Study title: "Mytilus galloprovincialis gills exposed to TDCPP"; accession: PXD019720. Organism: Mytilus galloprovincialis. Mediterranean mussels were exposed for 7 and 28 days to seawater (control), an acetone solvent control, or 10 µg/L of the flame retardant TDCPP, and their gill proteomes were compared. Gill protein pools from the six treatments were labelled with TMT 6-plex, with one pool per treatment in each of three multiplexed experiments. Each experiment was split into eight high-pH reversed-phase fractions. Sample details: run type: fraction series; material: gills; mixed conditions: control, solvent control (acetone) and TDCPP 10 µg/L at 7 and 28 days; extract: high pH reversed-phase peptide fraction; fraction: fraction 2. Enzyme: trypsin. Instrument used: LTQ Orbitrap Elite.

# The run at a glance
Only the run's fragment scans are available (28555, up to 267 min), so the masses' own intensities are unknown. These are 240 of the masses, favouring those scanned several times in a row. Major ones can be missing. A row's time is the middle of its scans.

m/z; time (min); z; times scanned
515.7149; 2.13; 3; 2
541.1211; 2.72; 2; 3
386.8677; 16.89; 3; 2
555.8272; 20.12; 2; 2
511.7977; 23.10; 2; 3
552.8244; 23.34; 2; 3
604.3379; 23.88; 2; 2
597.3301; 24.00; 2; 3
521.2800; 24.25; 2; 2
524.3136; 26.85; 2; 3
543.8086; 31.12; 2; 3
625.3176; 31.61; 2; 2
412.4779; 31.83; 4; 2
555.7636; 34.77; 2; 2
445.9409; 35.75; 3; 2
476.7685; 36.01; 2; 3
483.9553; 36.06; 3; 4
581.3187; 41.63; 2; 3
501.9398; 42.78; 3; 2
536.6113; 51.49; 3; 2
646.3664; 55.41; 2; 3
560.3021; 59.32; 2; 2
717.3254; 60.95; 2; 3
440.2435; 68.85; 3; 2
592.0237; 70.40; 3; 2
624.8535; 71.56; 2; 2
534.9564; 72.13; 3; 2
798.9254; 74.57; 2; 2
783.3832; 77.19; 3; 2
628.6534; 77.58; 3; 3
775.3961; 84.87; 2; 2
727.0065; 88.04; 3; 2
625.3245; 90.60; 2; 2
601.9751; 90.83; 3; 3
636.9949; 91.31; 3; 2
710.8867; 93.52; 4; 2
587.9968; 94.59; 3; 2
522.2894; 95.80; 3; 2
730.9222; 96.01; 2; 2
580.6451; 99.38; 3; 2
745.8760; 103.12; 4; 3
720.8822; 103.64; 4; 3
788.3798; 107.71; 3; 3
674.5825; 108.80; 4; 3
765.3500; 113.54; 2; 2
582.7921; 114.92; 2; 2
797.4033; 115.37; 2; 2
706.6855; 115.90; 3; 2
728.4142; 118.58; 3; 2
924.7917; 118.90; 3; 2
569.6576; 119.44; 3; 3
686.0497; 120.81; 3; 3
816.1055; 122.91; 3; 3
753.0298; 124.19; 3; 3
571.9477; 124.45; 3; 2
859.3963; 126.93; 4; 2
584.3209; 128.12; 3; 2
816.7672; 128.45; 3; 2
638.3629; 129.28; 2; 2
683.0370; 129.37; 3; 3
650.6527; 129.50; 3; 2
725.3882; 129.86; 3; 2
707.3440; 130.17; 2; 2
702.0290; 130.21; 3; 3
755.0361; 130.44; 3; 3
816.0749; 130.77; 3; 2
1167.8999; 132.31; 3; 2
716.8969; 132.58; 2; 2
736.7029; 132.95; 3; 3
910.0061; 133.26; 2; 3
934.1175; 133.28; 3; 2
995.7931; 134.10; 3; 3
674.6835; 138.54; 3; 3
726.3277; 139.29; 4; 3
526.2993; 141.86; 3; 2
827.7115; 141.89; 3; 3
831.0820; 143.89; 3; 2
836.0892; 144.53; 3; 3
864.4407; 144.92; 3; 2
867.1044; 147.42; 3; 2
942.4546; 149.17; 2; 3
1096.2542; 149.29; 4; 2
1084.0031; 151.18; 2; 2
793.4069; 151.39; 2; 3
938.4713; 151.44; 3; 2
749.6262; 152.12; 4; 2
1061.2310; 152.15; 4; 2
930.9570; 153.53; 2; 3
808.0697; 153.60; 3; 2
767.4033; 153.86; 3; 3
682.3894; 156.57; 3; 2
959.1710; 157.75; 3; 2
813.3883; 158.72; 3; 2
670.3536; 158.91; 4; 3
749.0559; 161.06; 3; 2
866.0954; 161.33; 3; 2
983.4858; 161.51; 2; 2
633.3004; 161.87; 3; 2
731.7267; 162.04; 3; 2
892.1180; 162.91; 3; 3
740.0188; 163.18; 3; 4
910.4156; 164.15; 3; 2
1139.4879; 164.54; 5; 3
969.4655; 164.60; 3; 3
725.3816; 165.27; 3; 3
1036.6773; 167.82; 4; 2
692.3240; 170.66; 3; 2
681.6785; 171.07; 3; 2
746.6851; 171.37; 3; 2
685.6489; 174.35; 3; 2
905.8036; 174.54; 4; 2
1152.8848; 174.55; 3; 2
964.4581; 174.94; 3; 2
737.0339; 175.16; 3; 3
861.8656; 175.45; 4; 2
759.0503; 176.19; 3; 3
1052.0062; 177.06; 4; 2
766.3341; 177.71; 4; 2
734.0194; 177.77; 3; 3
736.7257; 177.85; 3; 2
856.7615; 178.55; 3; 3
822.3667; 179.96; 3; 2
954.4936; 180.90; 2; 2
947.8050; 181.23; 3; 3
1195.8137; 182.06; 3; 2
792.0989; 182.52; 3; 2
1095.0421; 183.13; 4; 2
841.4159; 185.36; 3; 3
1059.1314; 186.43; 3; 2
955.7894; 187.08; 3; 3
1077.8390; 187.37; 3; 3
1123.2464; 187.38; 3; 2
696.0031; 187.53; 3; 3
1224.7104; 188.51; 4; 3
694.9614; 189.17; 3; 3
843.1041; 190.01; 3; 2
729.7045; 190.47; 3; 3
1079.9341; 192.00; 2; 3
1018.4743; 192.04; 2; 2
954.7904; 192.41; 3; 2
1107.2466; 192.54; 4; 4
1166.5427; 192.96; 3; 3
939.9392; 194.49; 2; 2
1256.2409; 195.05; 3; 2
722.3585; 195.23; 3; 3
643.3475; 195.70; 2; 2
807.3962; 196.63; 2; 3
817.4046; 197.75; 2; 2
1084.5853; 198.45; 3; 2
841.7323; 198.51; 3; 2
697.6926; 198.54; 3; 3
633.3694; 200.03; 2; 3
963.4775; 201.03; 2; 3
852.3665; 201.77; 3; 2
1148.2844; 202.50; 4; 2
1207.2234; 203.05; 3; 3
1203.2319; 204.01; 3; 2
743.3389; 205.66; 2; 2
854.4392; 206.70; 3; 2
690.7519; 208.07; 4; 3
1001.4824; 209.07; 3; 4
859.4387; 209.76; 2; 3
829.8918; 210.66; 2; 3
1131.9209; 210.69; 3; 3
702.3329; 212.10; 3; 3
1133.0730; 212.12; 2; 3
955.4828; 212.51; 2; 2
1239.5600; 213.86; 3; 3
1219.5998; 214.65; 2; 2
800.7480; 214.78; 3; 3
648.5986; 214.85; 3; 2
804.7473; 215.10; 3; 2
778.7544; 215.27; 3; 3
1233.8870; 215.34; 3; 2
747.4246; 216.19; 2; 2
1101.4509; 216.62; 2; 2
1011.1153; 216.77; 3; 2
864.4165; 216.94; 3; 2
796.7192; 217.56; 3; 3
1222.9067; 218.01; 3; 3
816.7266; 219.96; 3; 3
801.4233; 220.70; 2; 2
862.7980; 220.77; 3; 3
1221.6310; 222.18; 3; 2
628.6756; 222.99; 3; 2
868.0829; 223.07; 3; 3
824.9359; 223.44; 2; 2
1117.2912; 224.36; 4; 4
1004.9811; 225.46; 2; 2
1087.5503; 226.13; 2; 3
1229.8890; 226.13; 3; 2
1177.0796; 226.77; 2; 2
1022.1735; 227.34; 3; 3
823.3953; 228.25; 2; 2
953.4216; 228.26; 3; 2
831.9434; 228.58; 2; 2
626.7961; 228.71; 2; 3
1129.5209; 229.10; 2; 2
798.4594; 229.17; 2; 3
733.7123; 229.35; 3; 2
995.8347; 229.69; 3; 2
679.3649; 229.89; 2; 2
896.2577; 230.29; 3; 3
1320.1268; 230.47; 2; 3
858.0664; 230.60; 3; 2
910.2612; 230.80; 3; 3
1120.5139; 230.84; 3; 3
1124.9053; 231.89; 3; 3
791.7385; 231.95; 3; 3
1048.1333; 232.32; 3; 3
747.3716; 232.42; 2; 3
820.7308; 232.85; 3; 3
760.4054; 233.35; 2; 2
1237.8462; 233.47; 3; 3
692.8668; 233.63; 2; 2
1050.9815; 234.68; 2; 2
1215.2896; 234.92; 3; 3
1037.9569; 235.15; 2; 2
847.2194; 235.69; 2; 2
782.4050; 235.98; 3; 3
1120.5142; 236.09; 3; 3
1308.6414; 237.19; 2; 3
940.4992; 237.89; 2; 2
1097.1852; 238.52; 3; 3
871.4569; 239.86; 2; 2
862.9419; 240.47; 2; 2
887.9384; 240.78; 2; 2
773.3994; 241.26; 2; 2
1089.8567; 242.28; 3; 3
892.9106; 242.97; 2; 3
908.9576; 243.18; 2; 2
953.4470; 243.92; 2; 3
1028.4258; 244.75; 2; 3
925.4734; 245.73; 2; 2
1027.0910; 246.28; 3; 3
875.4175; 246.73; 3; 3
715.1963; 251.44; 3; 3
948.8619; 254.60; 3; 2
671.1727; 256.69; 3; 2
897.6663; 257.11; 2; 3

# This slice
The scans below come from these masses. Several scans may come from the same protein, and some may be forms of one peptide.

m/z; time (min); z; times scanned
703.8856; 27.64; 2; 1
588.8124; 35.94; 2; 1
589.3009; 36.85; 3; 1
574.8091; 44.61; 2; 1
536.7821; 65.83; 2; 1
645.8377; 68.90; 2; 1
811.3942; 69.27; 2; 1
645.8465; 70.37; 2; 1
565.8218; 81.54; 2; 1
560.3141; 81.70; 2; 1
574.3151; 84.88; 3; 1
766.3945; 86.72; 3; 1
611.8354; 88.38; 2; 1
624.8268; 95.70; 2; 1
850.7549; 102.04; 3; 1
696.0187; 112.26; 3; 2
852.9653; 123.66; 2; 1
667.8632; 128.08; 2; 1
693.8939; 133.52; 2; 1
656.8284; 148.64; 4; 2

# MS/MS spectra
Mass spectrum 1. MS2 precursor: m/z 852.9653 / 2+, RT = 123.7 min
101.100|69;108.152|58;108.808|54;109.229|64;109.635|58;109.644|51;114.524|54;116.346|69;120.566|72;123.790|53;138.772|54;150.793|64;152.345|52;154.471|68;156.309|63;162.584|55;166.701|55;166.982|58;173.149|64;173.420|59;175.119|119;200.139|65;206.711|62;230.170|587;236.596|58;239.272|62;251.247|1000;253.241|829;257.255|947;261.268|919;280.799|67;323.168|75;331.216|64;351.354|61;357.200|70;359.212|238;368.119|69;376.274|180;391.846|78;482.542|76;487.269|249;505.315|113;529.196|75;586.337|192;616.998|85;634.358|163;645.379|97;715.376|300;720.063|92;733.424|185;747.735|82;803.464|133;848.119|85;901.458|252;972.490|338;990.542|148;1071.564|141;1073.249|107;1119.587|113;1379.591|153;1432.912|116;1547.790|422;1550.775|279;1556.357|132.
Assignment: [TMT6plex]-EQVEWAVEEK[TMT6plex] (0.99)
Matched peaks: 230.170 [cleaved tag], 331.216 [a1], 359.212 [b1], 376.274 [y1], 487.269 [b2], 505.315 [y2], 586.337 [b3], 634.358 [y3], 715.376 [b4], 733.424 [y4], 901.458 [b5], 972.490 [b6], 990.542 [y6], 1071.564 [b7], 1119.587 [y7]

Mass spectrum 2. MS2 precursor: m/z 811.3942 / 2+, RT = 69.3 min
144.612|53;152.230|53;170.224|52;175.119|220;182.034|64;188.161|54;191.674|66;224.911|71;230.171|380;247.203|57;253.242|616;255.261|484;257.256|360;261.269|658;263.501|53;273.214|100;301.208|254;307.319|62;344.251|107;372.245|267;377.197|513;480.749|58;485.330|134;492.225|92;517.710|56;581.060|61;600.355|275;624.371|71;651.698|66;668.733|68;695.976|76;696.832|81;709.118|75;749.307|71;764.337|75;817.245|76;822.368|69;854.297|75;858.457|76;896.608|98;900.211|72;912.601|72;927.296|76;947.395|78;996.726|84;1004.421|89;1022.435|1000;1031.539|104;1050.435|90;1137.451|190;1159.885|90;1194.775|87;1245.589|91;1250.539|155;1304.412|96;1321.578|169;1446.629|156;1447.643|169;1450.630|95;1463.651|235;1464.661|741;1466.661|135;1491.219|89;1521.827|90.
Assignment: [TMT6plex]-AALDGNSGGSADAMR (0.99)
Matched peaks: 175.119 [y1], 230.171 [cleaved tag], 273.214 [a1], 301.208 [b1], 344.251 [a2], 372.245 [b2], 377.197 [y3], 485.330 [b3], 492.225 [y4], 600.355 [b4], 764.337 [y8], 858.457 [b7], 947.395 [y10-H2O], 1004.421 [y11-H2O], 1022.435 [y11], 1137.451 [y12], 1245.589 [b12], 1250.539 [y13], 1321.578 [y14]

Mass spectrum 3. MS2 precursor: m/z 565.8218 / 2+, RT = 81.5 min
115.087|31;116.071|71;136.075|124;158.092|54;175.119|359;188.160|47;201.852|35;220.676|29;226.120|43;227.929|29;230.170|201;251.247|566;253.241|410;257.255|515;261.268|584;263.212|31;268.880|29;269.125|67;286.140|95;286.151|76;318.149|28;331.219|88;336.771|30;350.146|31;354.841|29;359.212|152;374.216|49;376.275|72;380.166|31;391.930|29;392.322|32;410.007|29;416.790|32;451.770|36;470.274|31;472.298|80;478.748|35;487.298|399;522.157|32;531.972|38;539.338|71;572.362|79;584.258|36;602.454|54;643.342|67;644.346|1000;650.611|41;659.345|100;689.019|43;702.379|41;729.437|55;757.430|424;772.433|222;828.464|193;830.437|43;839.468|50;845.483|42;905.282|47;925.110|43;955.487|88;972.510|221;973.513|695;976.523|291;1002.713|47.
Assignment: [TMT6plex]-EIGDLAQR (0.98)
Matched peaks: 158.092 [y1-NH3], 175.119 [y1], 230.170 [cleaved tag], 286.140 [internal-IGD], 286.151 [y2-NH3], 331.219 [a1], 359.212 [b1], 374.216 [y3], 470.274 [y4-NH3], 472.298 [b2], 487.298 [y4], 644.346 [b4], 659.345 [y6], 729.437 [a5], 757.430 [b5], 772.433 [y7], 828.464 [b6]

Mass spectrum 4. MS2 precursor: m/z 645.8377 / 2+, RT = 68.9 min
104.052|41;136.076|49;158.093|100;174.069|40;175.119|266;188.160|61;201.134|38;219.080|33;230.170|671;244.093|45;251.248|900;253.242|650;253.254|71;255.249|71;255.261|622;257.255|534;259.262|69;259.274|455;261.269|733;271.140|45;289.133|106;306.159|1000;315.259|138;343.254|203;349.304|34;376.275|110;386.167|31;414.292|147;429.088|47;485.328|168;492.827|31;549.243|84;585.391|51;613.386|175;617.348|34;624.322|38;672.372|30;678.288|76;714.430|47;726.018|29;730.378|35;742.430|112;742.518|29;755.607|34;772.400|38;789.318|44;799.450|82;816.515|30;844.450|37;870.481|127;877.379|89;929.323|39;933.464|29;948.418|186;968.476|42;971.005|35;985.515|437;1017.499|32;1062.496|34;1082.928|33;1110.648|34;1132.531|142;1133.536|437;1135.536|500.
Assignment: [TMT6plex]-LAAQEGADMR (0.99)
Matched peaks: 104.052 [imm(M)], 158.093 [y1-NH3], 175.119 [y1], 230.170 [cleaved tag], 244.093 [internal-GAD], 271.140 [internal-AAQ], 289.133 [y2-NH3], 306.159 [y2], 315.259 [a1], 343.254 [b1], 386.167 [internal-AQEG], 414.292 [b2], 485.328 [b3], 549.243 [y5], 585.391 [a4], 613.386 [b4], 678.288 [y6], 714.430 [a5], 742.430 [b5], 789.318 [y7-NH3], 799.450 [b6], 870.481 [b7], 877.379 [y8], 948.418 [y9], 985.515 [b8]

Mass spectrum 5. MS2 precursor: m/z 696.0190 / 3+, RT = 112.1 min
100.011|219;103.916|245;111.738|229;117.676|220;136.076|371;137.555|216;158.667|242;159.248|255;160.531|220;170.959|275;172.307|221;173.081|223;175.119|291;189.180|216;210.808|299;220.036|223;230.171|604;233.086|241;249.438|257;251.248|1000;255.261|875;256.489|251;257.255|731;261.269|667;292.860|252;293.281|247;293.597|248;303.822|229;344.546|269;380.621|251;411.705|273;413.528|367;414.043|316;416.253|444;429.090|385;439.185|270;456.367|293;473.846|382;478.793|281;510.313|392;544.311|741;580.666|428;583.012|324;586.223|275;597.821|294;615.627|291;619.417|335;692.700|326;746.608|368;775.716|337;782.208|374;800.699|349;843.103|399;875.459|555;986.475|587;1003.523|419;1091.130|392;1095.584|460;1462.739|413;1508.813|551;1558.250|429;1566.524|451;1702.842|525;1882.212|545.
Assignment: [TMT6plex]-WQPESEPQGTIVQDSR (0.90)
Matched peaks: 175.119 [y1], 230.171 [cleaved tag], 416.253 [b1], 544.311 [b2], 875.459 [y8], 986.475 [b6], 1003.523 [y9]

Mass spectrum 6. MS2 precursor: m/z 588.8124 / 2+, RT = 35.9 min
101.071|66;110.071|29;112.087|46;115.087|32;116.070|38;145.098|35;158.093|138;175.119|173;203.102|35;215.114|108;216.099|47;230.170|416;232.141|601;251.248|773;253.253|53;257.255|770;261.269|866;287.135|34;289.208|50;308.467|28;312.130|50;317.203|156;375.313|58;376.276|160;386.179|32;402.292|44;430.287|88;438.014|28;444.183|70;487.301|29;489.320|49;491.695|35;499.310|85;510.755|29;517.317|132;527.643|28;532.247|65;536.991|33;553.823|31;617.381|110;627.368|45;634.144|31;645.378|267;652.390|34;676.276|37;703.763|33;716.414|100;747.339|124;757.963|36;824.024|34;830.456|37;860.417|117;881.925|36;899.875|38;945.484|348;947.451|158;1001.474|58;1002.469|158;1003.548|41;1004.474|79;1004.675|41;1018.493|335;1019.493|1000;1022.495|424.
Assignment: [TMT6plex]-SLSQANDGR (0.99)
Matched peaks: 101.071 [imm(Q)], 112.087 [imm(R-NH3)], 158.093 [y1-NH3], 175.119 [y1], 215.114 [y2-NH3], 230.170 [cleaved tag], 232.141 [y2], 287.135 [internal-SQA], 289.208 [a1], 317.203 [b1], 402.292 [a2], 430.287 [b2], 444.183 [y4-NH3], 489.320 [a3], 499.310 [b3-H2O], 517.317 [b3], 532.247 [y5], 617.381 [a4], 627.368 [b4-H2O], 645.378 [b4], 716.414 [b5], 747.339 [y7], 830.456 [b6], 860.417 [y8], 945.484 [b7]

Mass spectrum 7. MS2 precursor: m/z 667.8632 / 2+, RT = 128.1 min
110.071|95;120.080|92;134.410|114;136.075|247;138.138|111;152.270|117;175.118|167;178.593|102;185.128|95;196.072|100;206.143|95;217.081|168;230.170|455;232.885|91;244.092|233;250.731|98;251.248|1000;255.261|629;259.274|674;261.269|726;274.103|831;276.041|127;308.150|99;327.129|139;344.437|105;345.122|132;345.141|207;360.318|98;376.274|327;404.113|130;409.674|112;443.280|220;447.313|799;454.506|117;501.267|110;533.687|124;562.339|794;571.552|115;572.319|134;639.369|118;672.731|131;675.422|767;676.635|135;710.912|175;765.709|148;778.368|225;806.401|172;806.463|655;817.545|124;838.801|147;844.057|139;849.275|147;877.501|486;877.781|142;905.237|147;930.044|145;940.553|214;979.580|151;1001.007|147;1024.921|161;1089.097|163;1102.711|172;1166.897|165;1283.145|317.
Assignment: TDGALAMLDAK[TMT6plex] (0.99)
Matched peaks: 217.081 [b2], 230.170 [cleaved tag], 244.092 [internal-DGA], 274.103 [b3], 327.129 [b4-H2O], 345.141 [b4], 376.274 [y1], 447.313 [y2], 562.339 [y3], 675.422 [y4], 806.463 [y5], 877.501 [y6]

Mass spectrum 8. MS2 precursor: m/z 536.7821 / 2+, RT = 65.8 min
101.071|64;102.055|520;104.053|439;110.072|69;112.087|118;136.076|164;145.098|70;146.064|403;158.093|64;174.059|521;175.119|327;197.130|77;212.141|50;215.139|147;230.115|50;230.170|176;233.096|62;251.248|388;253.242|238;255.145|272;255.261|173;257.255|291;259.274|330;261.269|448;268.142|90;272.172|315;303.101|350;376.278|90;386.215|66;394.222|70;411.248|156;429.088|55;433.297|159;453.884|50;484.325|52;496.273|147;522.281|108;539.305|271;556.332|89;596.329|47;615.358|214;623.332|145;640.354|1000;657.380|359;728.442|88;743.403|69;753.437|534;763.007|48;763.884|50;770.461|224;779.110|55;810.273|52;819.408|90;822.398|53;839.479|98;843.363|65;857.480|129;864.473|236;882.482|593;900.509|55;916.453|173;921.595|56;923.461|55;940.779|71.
Assignment: [Acetyl]-MELTQRPR (0.99)
Matched peaks: 101.071 [imm(Q)], 102.055 [imm(E)], 104.053 [imm(M)], 112.087 [imm(R-NH3)], 146.064 [a1], 158.093 [y1-NH3], 174.059 [b1], 175.119 [y1], 197.130 [internal-LT-H2O], 215.139 [internal-LT], 230.115 [internal-TQ], 255.145 [y2-NH3], 272.172 [y2], 303.101 [b2], 386.215 [internal-TQR], 411.248 [y3-NH3], 539.305 [y4-NH3], 556.332 [y4], 640.354 [y5-NH3], 657.380 [y5], 753.437 [y6-NH3], 770.461 [y6], 882.482 [y7-NH3]

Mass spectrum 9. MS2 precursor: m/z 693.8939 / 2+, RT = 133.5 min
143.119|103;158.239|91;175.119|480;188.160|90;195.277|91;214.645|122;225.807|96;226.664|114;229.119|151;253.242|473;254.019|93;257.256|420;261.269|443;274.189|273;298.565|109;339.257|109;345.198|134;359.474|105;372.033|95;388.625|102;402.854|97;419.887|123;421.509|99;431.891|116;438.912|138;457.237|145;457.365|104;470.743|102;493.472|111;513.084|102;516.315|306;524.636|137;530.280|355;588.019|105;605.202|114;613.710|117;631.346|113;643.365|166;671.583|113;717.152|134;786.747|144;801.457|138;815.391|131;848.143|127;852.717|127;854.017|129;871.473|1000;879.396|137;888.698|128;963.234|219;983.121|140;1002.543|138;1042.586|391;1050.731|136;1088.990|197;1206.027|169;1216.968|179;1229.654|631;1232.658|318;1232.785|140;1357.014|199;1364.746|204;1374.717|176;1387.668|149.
Assignment: [TMT6plex]-DGQLLDIEVR (0.99)
Matched peaks: 175.119 [y1], 274.189 [y2], 345.198 [b1], 516.315 [y4], 530.280 [b3], 631.346 [y5], 643.365 [b4], 871.473 [b6], 1042.586 [y9]

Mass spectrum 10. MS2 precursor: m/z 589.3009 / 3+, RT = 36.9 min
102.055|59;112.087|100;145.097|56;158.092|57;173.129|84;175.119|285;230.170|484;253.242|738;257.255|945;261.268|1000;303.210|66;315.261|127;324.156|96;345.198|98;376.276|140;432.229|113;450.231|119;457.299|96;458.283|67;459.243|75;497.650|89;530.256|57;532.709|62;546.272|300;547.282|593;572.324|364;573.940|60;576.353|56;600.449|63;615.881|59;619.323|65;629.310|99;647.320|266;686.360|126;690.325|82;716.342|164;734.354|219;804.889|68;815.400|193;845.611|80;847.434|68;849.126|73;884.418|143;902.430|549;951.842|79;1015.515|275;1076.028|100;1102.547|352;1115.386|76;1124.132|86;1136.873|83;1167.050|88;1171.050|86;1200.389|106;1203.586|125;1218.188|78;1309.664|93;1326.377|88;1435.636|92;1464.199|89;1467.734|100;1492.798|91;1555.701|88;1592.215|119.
Assignment: [TMT6plex]-DSNTSLSERPSTSR (0.99)
Matched peaks: 102.055 [imm(E)], 112.087 [imm(R-NH3)], 158.092 [y1-NH3], 175.119 [y1], 230.170 [cleaved tag], 345.198 [b1], 432.229 [b2], 450.231 [y4], 530.256 [y5-NH3], 546.272 [b3], 547.282 [y5], 619.323 [a4], 629.310 [b4-H2O], 647.320 [b4], 686.360 [y6-NH3], 716.342 [b5-H2O], 734.354 [b5], 815.400 [y7-NH3], 847.434 [b6], 902.430 [y8-NH3], 1015.515 [y9-NH3], 1102.547 [y10-NH3], 1203.586 [y11-NH3]

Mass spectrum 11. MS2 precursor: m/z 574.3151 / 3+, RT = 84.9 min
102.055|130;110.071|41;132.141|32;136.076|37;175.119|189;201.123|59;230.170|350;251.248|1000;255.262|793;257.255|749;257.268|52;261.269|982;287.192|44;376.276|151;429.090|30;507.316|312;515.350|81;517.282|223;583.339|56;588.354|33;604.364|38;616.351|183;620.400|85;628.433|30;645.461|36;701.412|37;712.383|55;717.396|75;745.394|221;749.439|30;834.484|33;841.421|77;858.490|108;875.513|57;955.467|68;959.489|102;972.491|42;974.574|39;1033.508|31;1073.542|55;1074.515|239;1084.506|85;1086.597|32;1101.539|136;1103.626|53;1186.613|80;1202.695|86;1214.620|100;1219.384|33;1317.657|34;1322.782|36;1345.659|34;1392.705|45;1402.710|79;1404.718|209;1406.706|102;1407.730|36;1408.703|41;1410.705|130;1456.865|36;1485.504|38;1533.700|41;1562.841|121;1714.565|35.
Assignment: [TMT6plex]-VRDEENELMK[TMT6plex] (0.90)
Matched peaks: 102.055 [imm(E)], 230.170 [cleaved tag], 376.276 [y1], 507.316 [y2], 583.339 [b3-NH3], 620.400 [y3], 712.383 [b4-NH3], 749.439 [y4], 841.421 [b5-NH3], 955.467 [b6-NH3], 972.491 [b6], 1073.542 [a7], 1084.506 [b7-NH3], 1101.539 [b7], 1214.620 [b8], 1345.659 [b9], 1392.705 [y9]

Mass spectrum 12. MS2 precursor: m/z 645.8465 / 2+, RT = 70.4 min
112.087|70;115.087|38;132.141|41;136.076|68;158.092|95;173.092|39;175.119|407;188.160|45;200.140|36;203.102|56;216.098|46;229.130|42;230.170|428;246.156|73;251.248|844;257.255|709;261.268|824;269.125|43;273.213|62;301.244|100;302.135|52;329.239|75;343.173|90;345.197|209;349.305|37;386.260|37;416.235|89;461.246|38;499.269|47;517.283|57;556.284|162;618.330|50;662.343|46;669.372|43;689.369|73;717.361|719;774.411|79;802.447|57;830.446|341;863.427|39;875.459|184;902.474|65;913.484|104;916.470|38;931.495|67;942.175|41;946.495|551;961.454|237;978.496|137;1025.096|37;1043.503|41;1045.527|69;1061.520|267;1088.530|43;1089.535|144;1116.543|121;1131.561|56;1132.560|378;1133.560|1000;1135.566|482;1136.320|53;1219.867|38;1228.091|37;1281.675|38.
Assignment: [TMT6plex]-DATEALTNAR (0.99)
Matched peaks: 112.087 [imm(R-NH3)], 158.092 [y1-NH3], 175.119 [y1], 229.130 [y2-NH3], 230.170 [cleaved tag], 246.156 [y2], 302.135 [internal-ATE], 343.173 [y3-NH3], 345.197 [b1], 416.235 [b2], 461.246 [y4], 499.269 [b3-H2O], 517.283 [b3], 689.369 [a5], 717.361 [b5], 774.411 [y7], 802.447 [a6], 830.446 [b6], 875.459 [y8], 913.484 [b7-H2O], 931.495 [b7], 946.495 [y9], 1045.527 [b8]

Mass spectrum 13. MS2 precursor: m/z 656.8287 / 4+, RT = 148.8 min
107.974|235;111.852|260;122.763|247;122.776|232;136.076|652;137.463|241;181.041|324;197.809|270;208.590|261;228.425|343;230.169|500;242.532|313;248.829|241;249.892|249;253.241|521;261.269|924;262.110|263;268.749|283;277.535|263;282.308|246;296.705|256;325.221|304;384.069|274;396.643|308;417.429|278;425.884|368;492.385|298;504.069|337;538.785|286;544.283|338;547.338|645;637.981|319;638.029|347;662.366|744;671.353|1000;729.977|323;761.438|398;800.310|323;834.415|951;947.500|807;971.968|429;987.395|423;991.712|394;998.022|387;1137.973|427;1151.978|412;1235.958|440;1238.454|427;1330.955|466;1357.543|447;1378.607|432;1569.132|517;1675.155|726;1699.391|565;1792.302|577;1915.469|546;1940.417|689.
Assignment: [TMT6plex]-QPSEYIC[Carbamidomethyl]VDENLDAVDGNK[TMT6plex] (0.90)
Matched peaks: 136.076 [imm(Y)], 230.169 [cleaved tag], 547.338 [y3], 662.366 [y4], 671.353 [b4], 761.438 [y5], 834.415 [b5], 947.500 [b6]

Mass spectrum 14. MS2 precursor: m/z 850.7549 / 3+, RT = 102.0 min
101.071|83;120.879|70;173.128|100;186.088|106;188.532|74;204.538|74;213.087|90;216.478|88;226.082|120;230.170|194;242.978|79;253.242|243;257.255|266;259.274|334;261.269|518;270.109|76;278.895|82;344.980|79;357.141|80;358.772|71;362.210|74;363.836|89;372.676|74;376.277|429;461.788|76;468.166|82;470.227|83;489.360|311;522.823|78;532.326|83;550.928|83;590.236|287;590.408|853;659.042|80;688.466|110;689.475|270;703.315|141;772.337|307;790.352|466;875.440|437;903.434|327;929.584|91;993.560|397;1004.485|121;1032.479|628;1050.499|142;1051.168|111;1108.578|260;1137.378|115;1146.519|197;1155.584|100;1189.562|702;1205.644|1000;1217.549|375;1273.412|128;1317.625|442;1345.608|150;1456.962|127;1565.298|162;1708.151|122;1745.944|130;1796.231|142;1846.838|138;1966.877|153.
Assignment: TC[Carbamidomethyl]RGDISIENAQPDGSC[Carbamidomethyl]VTLK[TMT6plex] (0.99)
Matched peaks: 101.071 [imm(Q)], 186.088 [internal-NA], 213.087 [internal-PD], 230.170 [cleaved tag], 270.109 [internal-PDG], 357.141 [internal-PDGS], 376.277 [y1], 489.360 [y2], 590.236 [b5], 590.408 [y3], 689.475 [y4], 703.315 [b6], 772.337 [b7-H2O], 790.352 [b7], 875.440 [a8], 903.434 [b8], 993.560 [y7], 1004.485 [a9], 1032.479 [b9], 1108.578 [y8], 1146.519 [b10], 1189.562 [a11], 1205.644 [y9], 1217.549 [b11], 1317.625 [a12], 1345.608 [b12]

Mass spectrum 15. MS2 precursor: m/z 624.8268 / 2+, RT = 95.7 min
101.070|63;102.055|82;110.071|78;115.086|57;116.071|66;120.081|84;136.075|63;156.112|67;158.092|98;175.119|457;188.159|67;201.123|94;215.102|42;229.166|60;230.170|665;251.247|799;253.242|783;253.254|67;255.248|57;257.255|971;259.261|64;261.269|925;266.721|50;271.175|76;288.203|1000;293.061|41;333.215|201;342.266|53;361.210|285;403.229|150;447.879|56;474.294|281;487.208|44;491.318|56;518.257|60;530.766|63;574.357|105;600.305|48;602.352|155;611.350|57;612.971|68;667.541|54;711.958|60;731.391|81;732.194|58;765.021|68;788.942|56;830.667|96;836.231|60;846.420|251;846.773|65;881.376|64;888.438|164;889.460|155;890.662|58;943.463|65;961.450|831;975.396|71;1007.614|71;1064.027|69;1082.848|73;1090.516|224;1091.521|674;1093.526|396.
Assignment: [TMT6plex]-MLQEDDLR (0.99)
Matched peaks: 101.070 [imm(Q)], 102.055 [imm(E)], 158.092 [y1-NH3], 175.119 [y1], 230.170 [cleaved tag], 271.175 [y2-NH3], 288.203 [y2], 333.215 [a1], 361.210 [b1], 403.229 [y3], 474.294 [b2], 518.257 [y4], 574.357 [a3], 602.352 [b3], 731.391 [b4], 846.420 [b5], 888.438 [y7], 961.450 [b6]

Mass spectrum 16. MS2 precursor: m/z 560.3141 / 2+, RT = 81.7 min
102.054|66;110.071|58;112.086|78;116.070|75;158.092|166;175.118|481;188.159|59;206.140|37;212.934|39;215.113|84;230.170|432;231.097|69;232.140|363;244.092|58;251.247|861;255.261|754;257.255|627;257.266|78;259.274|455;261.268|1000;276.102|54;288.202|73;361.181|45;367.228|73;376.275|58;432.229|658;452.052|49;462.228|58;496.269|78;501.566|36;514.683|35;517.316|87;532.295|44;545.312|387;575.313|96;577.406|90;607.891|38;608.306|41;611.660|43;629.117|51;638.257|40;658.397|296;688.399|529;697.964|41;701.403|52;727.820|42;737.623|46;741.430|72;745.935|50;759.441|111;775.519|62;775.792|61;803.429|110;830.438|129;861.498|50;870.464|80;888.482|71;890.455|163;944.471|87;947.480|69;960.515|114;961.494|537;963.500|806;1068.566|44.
Assignment: [TMT6plex]-SDILTEGR (0.99)
Matched peaks: 102.054 [imm(E)], 112.086 [imm(R-NH3)], 158.092 [y1-NH3], 175.118 [y1], 215.113 [y2-NH3], 230.170 [cleaved tag], 232.140 [y2], 361.181 [y3], 432.229 [b2], 462.228 [y4], 517.316 [a3], 545.312 [b3], 575.313 [y5], 658.397 [b4], 688.399 [y6], 741.430 [b5-H2O], 759.441 [b5], 803.429 [y7], 888.482 [b6]

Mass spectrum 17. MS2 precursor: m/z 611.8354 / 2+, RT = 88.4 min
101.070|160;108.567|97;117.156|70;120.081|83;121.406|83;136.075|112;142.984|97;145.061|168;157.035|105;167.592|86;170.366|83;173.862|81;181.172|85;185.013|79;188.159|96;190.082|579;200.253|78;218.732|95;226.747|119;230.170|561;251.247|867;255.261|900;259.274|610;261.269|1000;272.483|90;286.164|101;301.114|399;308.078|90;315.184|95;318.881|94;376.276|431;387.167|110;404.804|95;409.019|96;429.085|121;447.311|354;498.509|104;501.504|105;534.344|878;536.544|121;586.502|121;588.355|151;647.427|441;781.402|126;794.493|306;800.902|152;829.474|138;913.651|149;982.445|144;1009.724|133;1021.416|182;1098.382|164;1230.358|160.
Assignment: not identified

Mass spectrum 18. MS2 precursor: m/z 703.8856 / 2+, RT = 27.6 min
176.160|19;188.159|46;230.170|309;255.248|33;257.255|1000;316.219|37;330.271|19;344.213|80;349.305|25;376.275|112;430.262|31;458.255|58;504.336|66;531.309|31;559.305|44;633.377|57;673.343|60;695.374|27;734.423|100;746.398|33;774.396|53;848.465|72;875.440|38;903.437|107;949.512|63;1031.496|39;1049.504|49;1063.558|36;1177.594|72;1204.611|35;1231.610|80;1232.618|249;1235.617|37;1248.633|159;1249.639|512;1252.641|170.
Assignment: [TMT6plex]-NNTNTEQK[TMT6plex] (0.99)
Matched peaks: 230.170 [cleaved tag], 316.219 [a1], 344.213 [b1], 376.275 [y1], 430.262 [a2], 458.255 [b2], 504.336 [y2], 531.309 [a3], 559.305 [b3], 633.377 [y3], 673.343 [b4], 695.374 [precursor-NH3^2], 734.423 [y4], 746.398 [a5], 774.396 [b5], 848.465 [y5], 875.440 [a6], 903.437 [b6], 949.512 [y6], 1031.496 [b7], 1063.558 [y7]

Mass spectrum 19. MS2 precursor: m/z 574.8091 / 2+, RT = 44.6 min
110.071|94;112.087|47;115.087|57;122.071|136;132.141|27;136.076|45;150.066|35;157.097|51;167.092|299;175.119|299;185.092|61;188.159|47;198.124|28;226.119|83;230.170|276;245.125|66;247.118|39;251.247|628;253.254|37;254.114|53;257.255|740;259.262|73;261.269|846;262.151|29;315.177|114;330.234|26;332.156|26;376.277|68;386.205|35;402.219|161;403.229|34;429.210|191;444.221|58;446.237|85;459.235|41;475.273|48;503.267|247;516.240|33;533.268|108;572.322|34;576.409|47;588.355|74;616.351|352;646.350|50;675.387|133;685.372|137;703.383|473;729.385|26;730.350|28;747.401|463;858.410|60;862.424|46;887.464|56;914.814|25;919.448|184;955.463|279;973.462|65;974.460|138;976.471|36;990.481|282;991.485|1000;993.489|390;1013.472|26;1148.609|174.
Assignment: [TMT6plex]-GDTLSPSSR (0.99)
Matched peaks: 112.087 [imm(R-NH3)], 175.119 [y1], 230.170 [cleaved tag], 245.125 [y2-NH3], 262.151 [y2], 332.156 [y3-NH3], 402.219 [b2], 429.210 [y4-NH3], 446.237 [y4], 475.273 [a3], 503.267 [b3], 516.240 [y5-NH3], 533.268 [y5], 588.355 [a4], 616.351 [b4], 646.350 [y6], 675.387 [a5], 685.372 [b5-H2O], 703.383 [b5], 729.385 [y7-H2O], 747.401 [y7], 862.424 [y8], 887.464 [b7], 1148.609 [precursor]

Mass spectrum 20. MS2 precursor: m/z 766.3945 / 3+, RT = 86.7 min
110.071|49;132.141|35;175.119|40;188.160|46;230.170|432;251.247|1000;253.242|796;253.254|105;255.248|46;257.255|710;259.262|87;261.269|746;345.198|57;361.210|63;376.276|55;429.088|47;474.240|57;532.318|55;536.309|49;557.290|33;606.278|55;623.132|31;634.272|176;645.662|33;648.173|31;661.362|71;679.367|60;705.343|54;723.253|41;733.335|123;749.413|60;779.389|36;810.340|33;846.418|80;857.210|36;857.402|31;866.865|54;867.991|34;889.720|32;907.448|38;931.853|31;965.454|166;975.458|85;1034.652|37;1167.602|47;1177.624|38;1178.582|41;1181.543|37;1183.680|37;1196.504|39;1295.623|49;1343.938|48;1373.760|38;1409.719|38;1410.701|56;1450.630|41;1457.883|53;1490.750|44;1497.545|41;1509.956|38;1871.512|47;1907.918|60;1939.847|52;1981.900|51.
Assignment: [TMT6plex]-DEC[Carbamidomethyl]VIEK[TMT6plex]GEENC[Carbamidomethyl]K[TMT6plex] (0.90)
Matched peaks: 230.170 [cleaved tag], 345.198 [b1], 376.276 [y1], 474.240 [b2], 536.309 [y2], 606.278 [a3], 634.272 [b3], 705.343 [a4], 733.335 [b4], 779.389 [y4], 846.418 [b5], 965.454 [y6], 975.458 [b6]

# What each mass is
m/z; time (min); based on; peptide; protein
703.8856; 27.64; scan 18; [TMT6plex]-NNTNTEQK[TMT6plex]; Beta/gamma crystallin 'Greek key' domain-containing protein (A0A8B6BM26)
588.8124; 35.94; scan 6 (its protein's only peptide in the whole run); [TMT6plex]-SLSQANDGR; Myosin III (A0A8B6BZR5) (rests on one peptide)
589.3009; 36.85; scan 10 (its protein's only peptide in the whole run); [TMT6plex]-DSNTSLSERPSTSR; DNA-repair protein XRCC4 (A0A8B6EY82) (rests on one peptide)
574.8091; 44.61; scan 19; [TMT6plex]-GDTLSPSSR; Ankyrin (A0A8B6H9A3)
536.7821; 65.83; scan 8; [Acetyl]-MELTQRPR; ADP-ribosylation factor 1 (A0A8B6D0Q7)
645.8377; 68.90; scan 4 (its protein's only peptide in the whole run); [TMT6plex]-LAAQEGADMR; Uncharacterized protein (A0A8B6GZH6) (rests on one peptide)
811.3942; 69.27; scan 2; [TMT6plex]-AALDGNSGGSADAMR; VWFA domain-containing protein (A0A8B6HQZ2)
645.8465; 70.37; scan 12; [TMT6plex]-DATEALTNAR; Dynein heavy chain, axonemal (A0A8B6FN07)
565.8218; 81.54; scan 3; [TMT6plex]-EIGDLAQR; Dynein heavy chain, axonemal (A0A8B6FN07)
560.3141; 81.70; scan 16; [TMT6plex]-SDILTEGR; VWFA domain-containing protein (A0A8B6HQZ2)
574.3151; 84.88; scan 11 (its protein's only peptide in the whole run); [TMT6plex]-VRDEENELMK[TMT6plex]; NADH dehydrogenase [ubiquinone] 1 alpha subcomplex subunit 13 (A0A8B6CUD5) (rests on one peptide)
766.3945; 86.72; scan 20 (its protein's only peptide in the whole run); [TMT6plex]-DEC[Carbamidomethyl]VIEK[TMT6plex]GEENC[Carbamidomethyl]K[TMT6plex]; Cytochrome c oxidase copper chaperone (A0A8B6DD10) (rests on one peptide)
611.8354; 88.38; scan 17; unknown; -
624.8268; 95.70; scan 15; [TMT6plex]-MLQEDDLR; ADP-ribosylation factor 1 (A0A8B6D0Q7)
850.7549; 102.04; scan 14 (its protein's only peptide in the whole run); TC[Carbamidomethyl]RGDISIENAQPDGSC[Carbamidomethyl]VTLK[TMT6plex]; Uncharacterized protein (A0A8B6HIW0) (rests on one peptide)
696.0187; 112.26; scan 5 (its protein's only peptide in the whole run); [TMT6plex]-WQPESEPQGTIVQDSR; Ubiquitin carboxyl-terminal hydrolase (A0A8B6C5W8) (rests on one peptide)
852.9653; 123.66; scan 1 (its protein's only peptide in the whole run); [TMT6plex]-EQVEWAVEEK[TMT6plex]; Betaine-homocysteine S-methyltransferase (A0A8B6E202) (rests on one peptide)
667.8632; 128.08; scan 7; TDGALAMLDAK[TMT6plex]; DNA helicase (A0A8B6G8E2)
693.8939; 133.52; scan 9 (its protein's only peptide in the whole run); [TMT6plex]-DGQLLDIEVR; Extended synaptotagmin-2 (A0A8B6FLN2) (rests on one peptide)
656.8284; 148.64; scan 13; [TMT6plex]-QPSEYIC[Carbamidomethyl]VDENLDAVDGNK[TMT6plex]; a variant or close relative of Short-chain collagen C4-like (A0A8B6FC70)

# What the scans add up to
- Scans 2 and 16: 2 peptides of VWFA domain-containing protein (MGAL_10B041648, A0A8B6HQZ2). These scans cover residues 501-508 and 537-551 of its 692 residues.
- Scans 3 and 12: 2 peptides of Dynein heavy chain, axonemal (MGAL_10B002493, A0A8B6FN07). These scans cover residues 1179-1188 and 2536-2543 of its 3966 residues.
- Scans 8 and 15: 2 peptides of ADP-ribosylation factor 1 (MGAL_10B027384, A0A8B6D0Q7). These scans cover residues 1-8 and 209-216 of its 279 residues.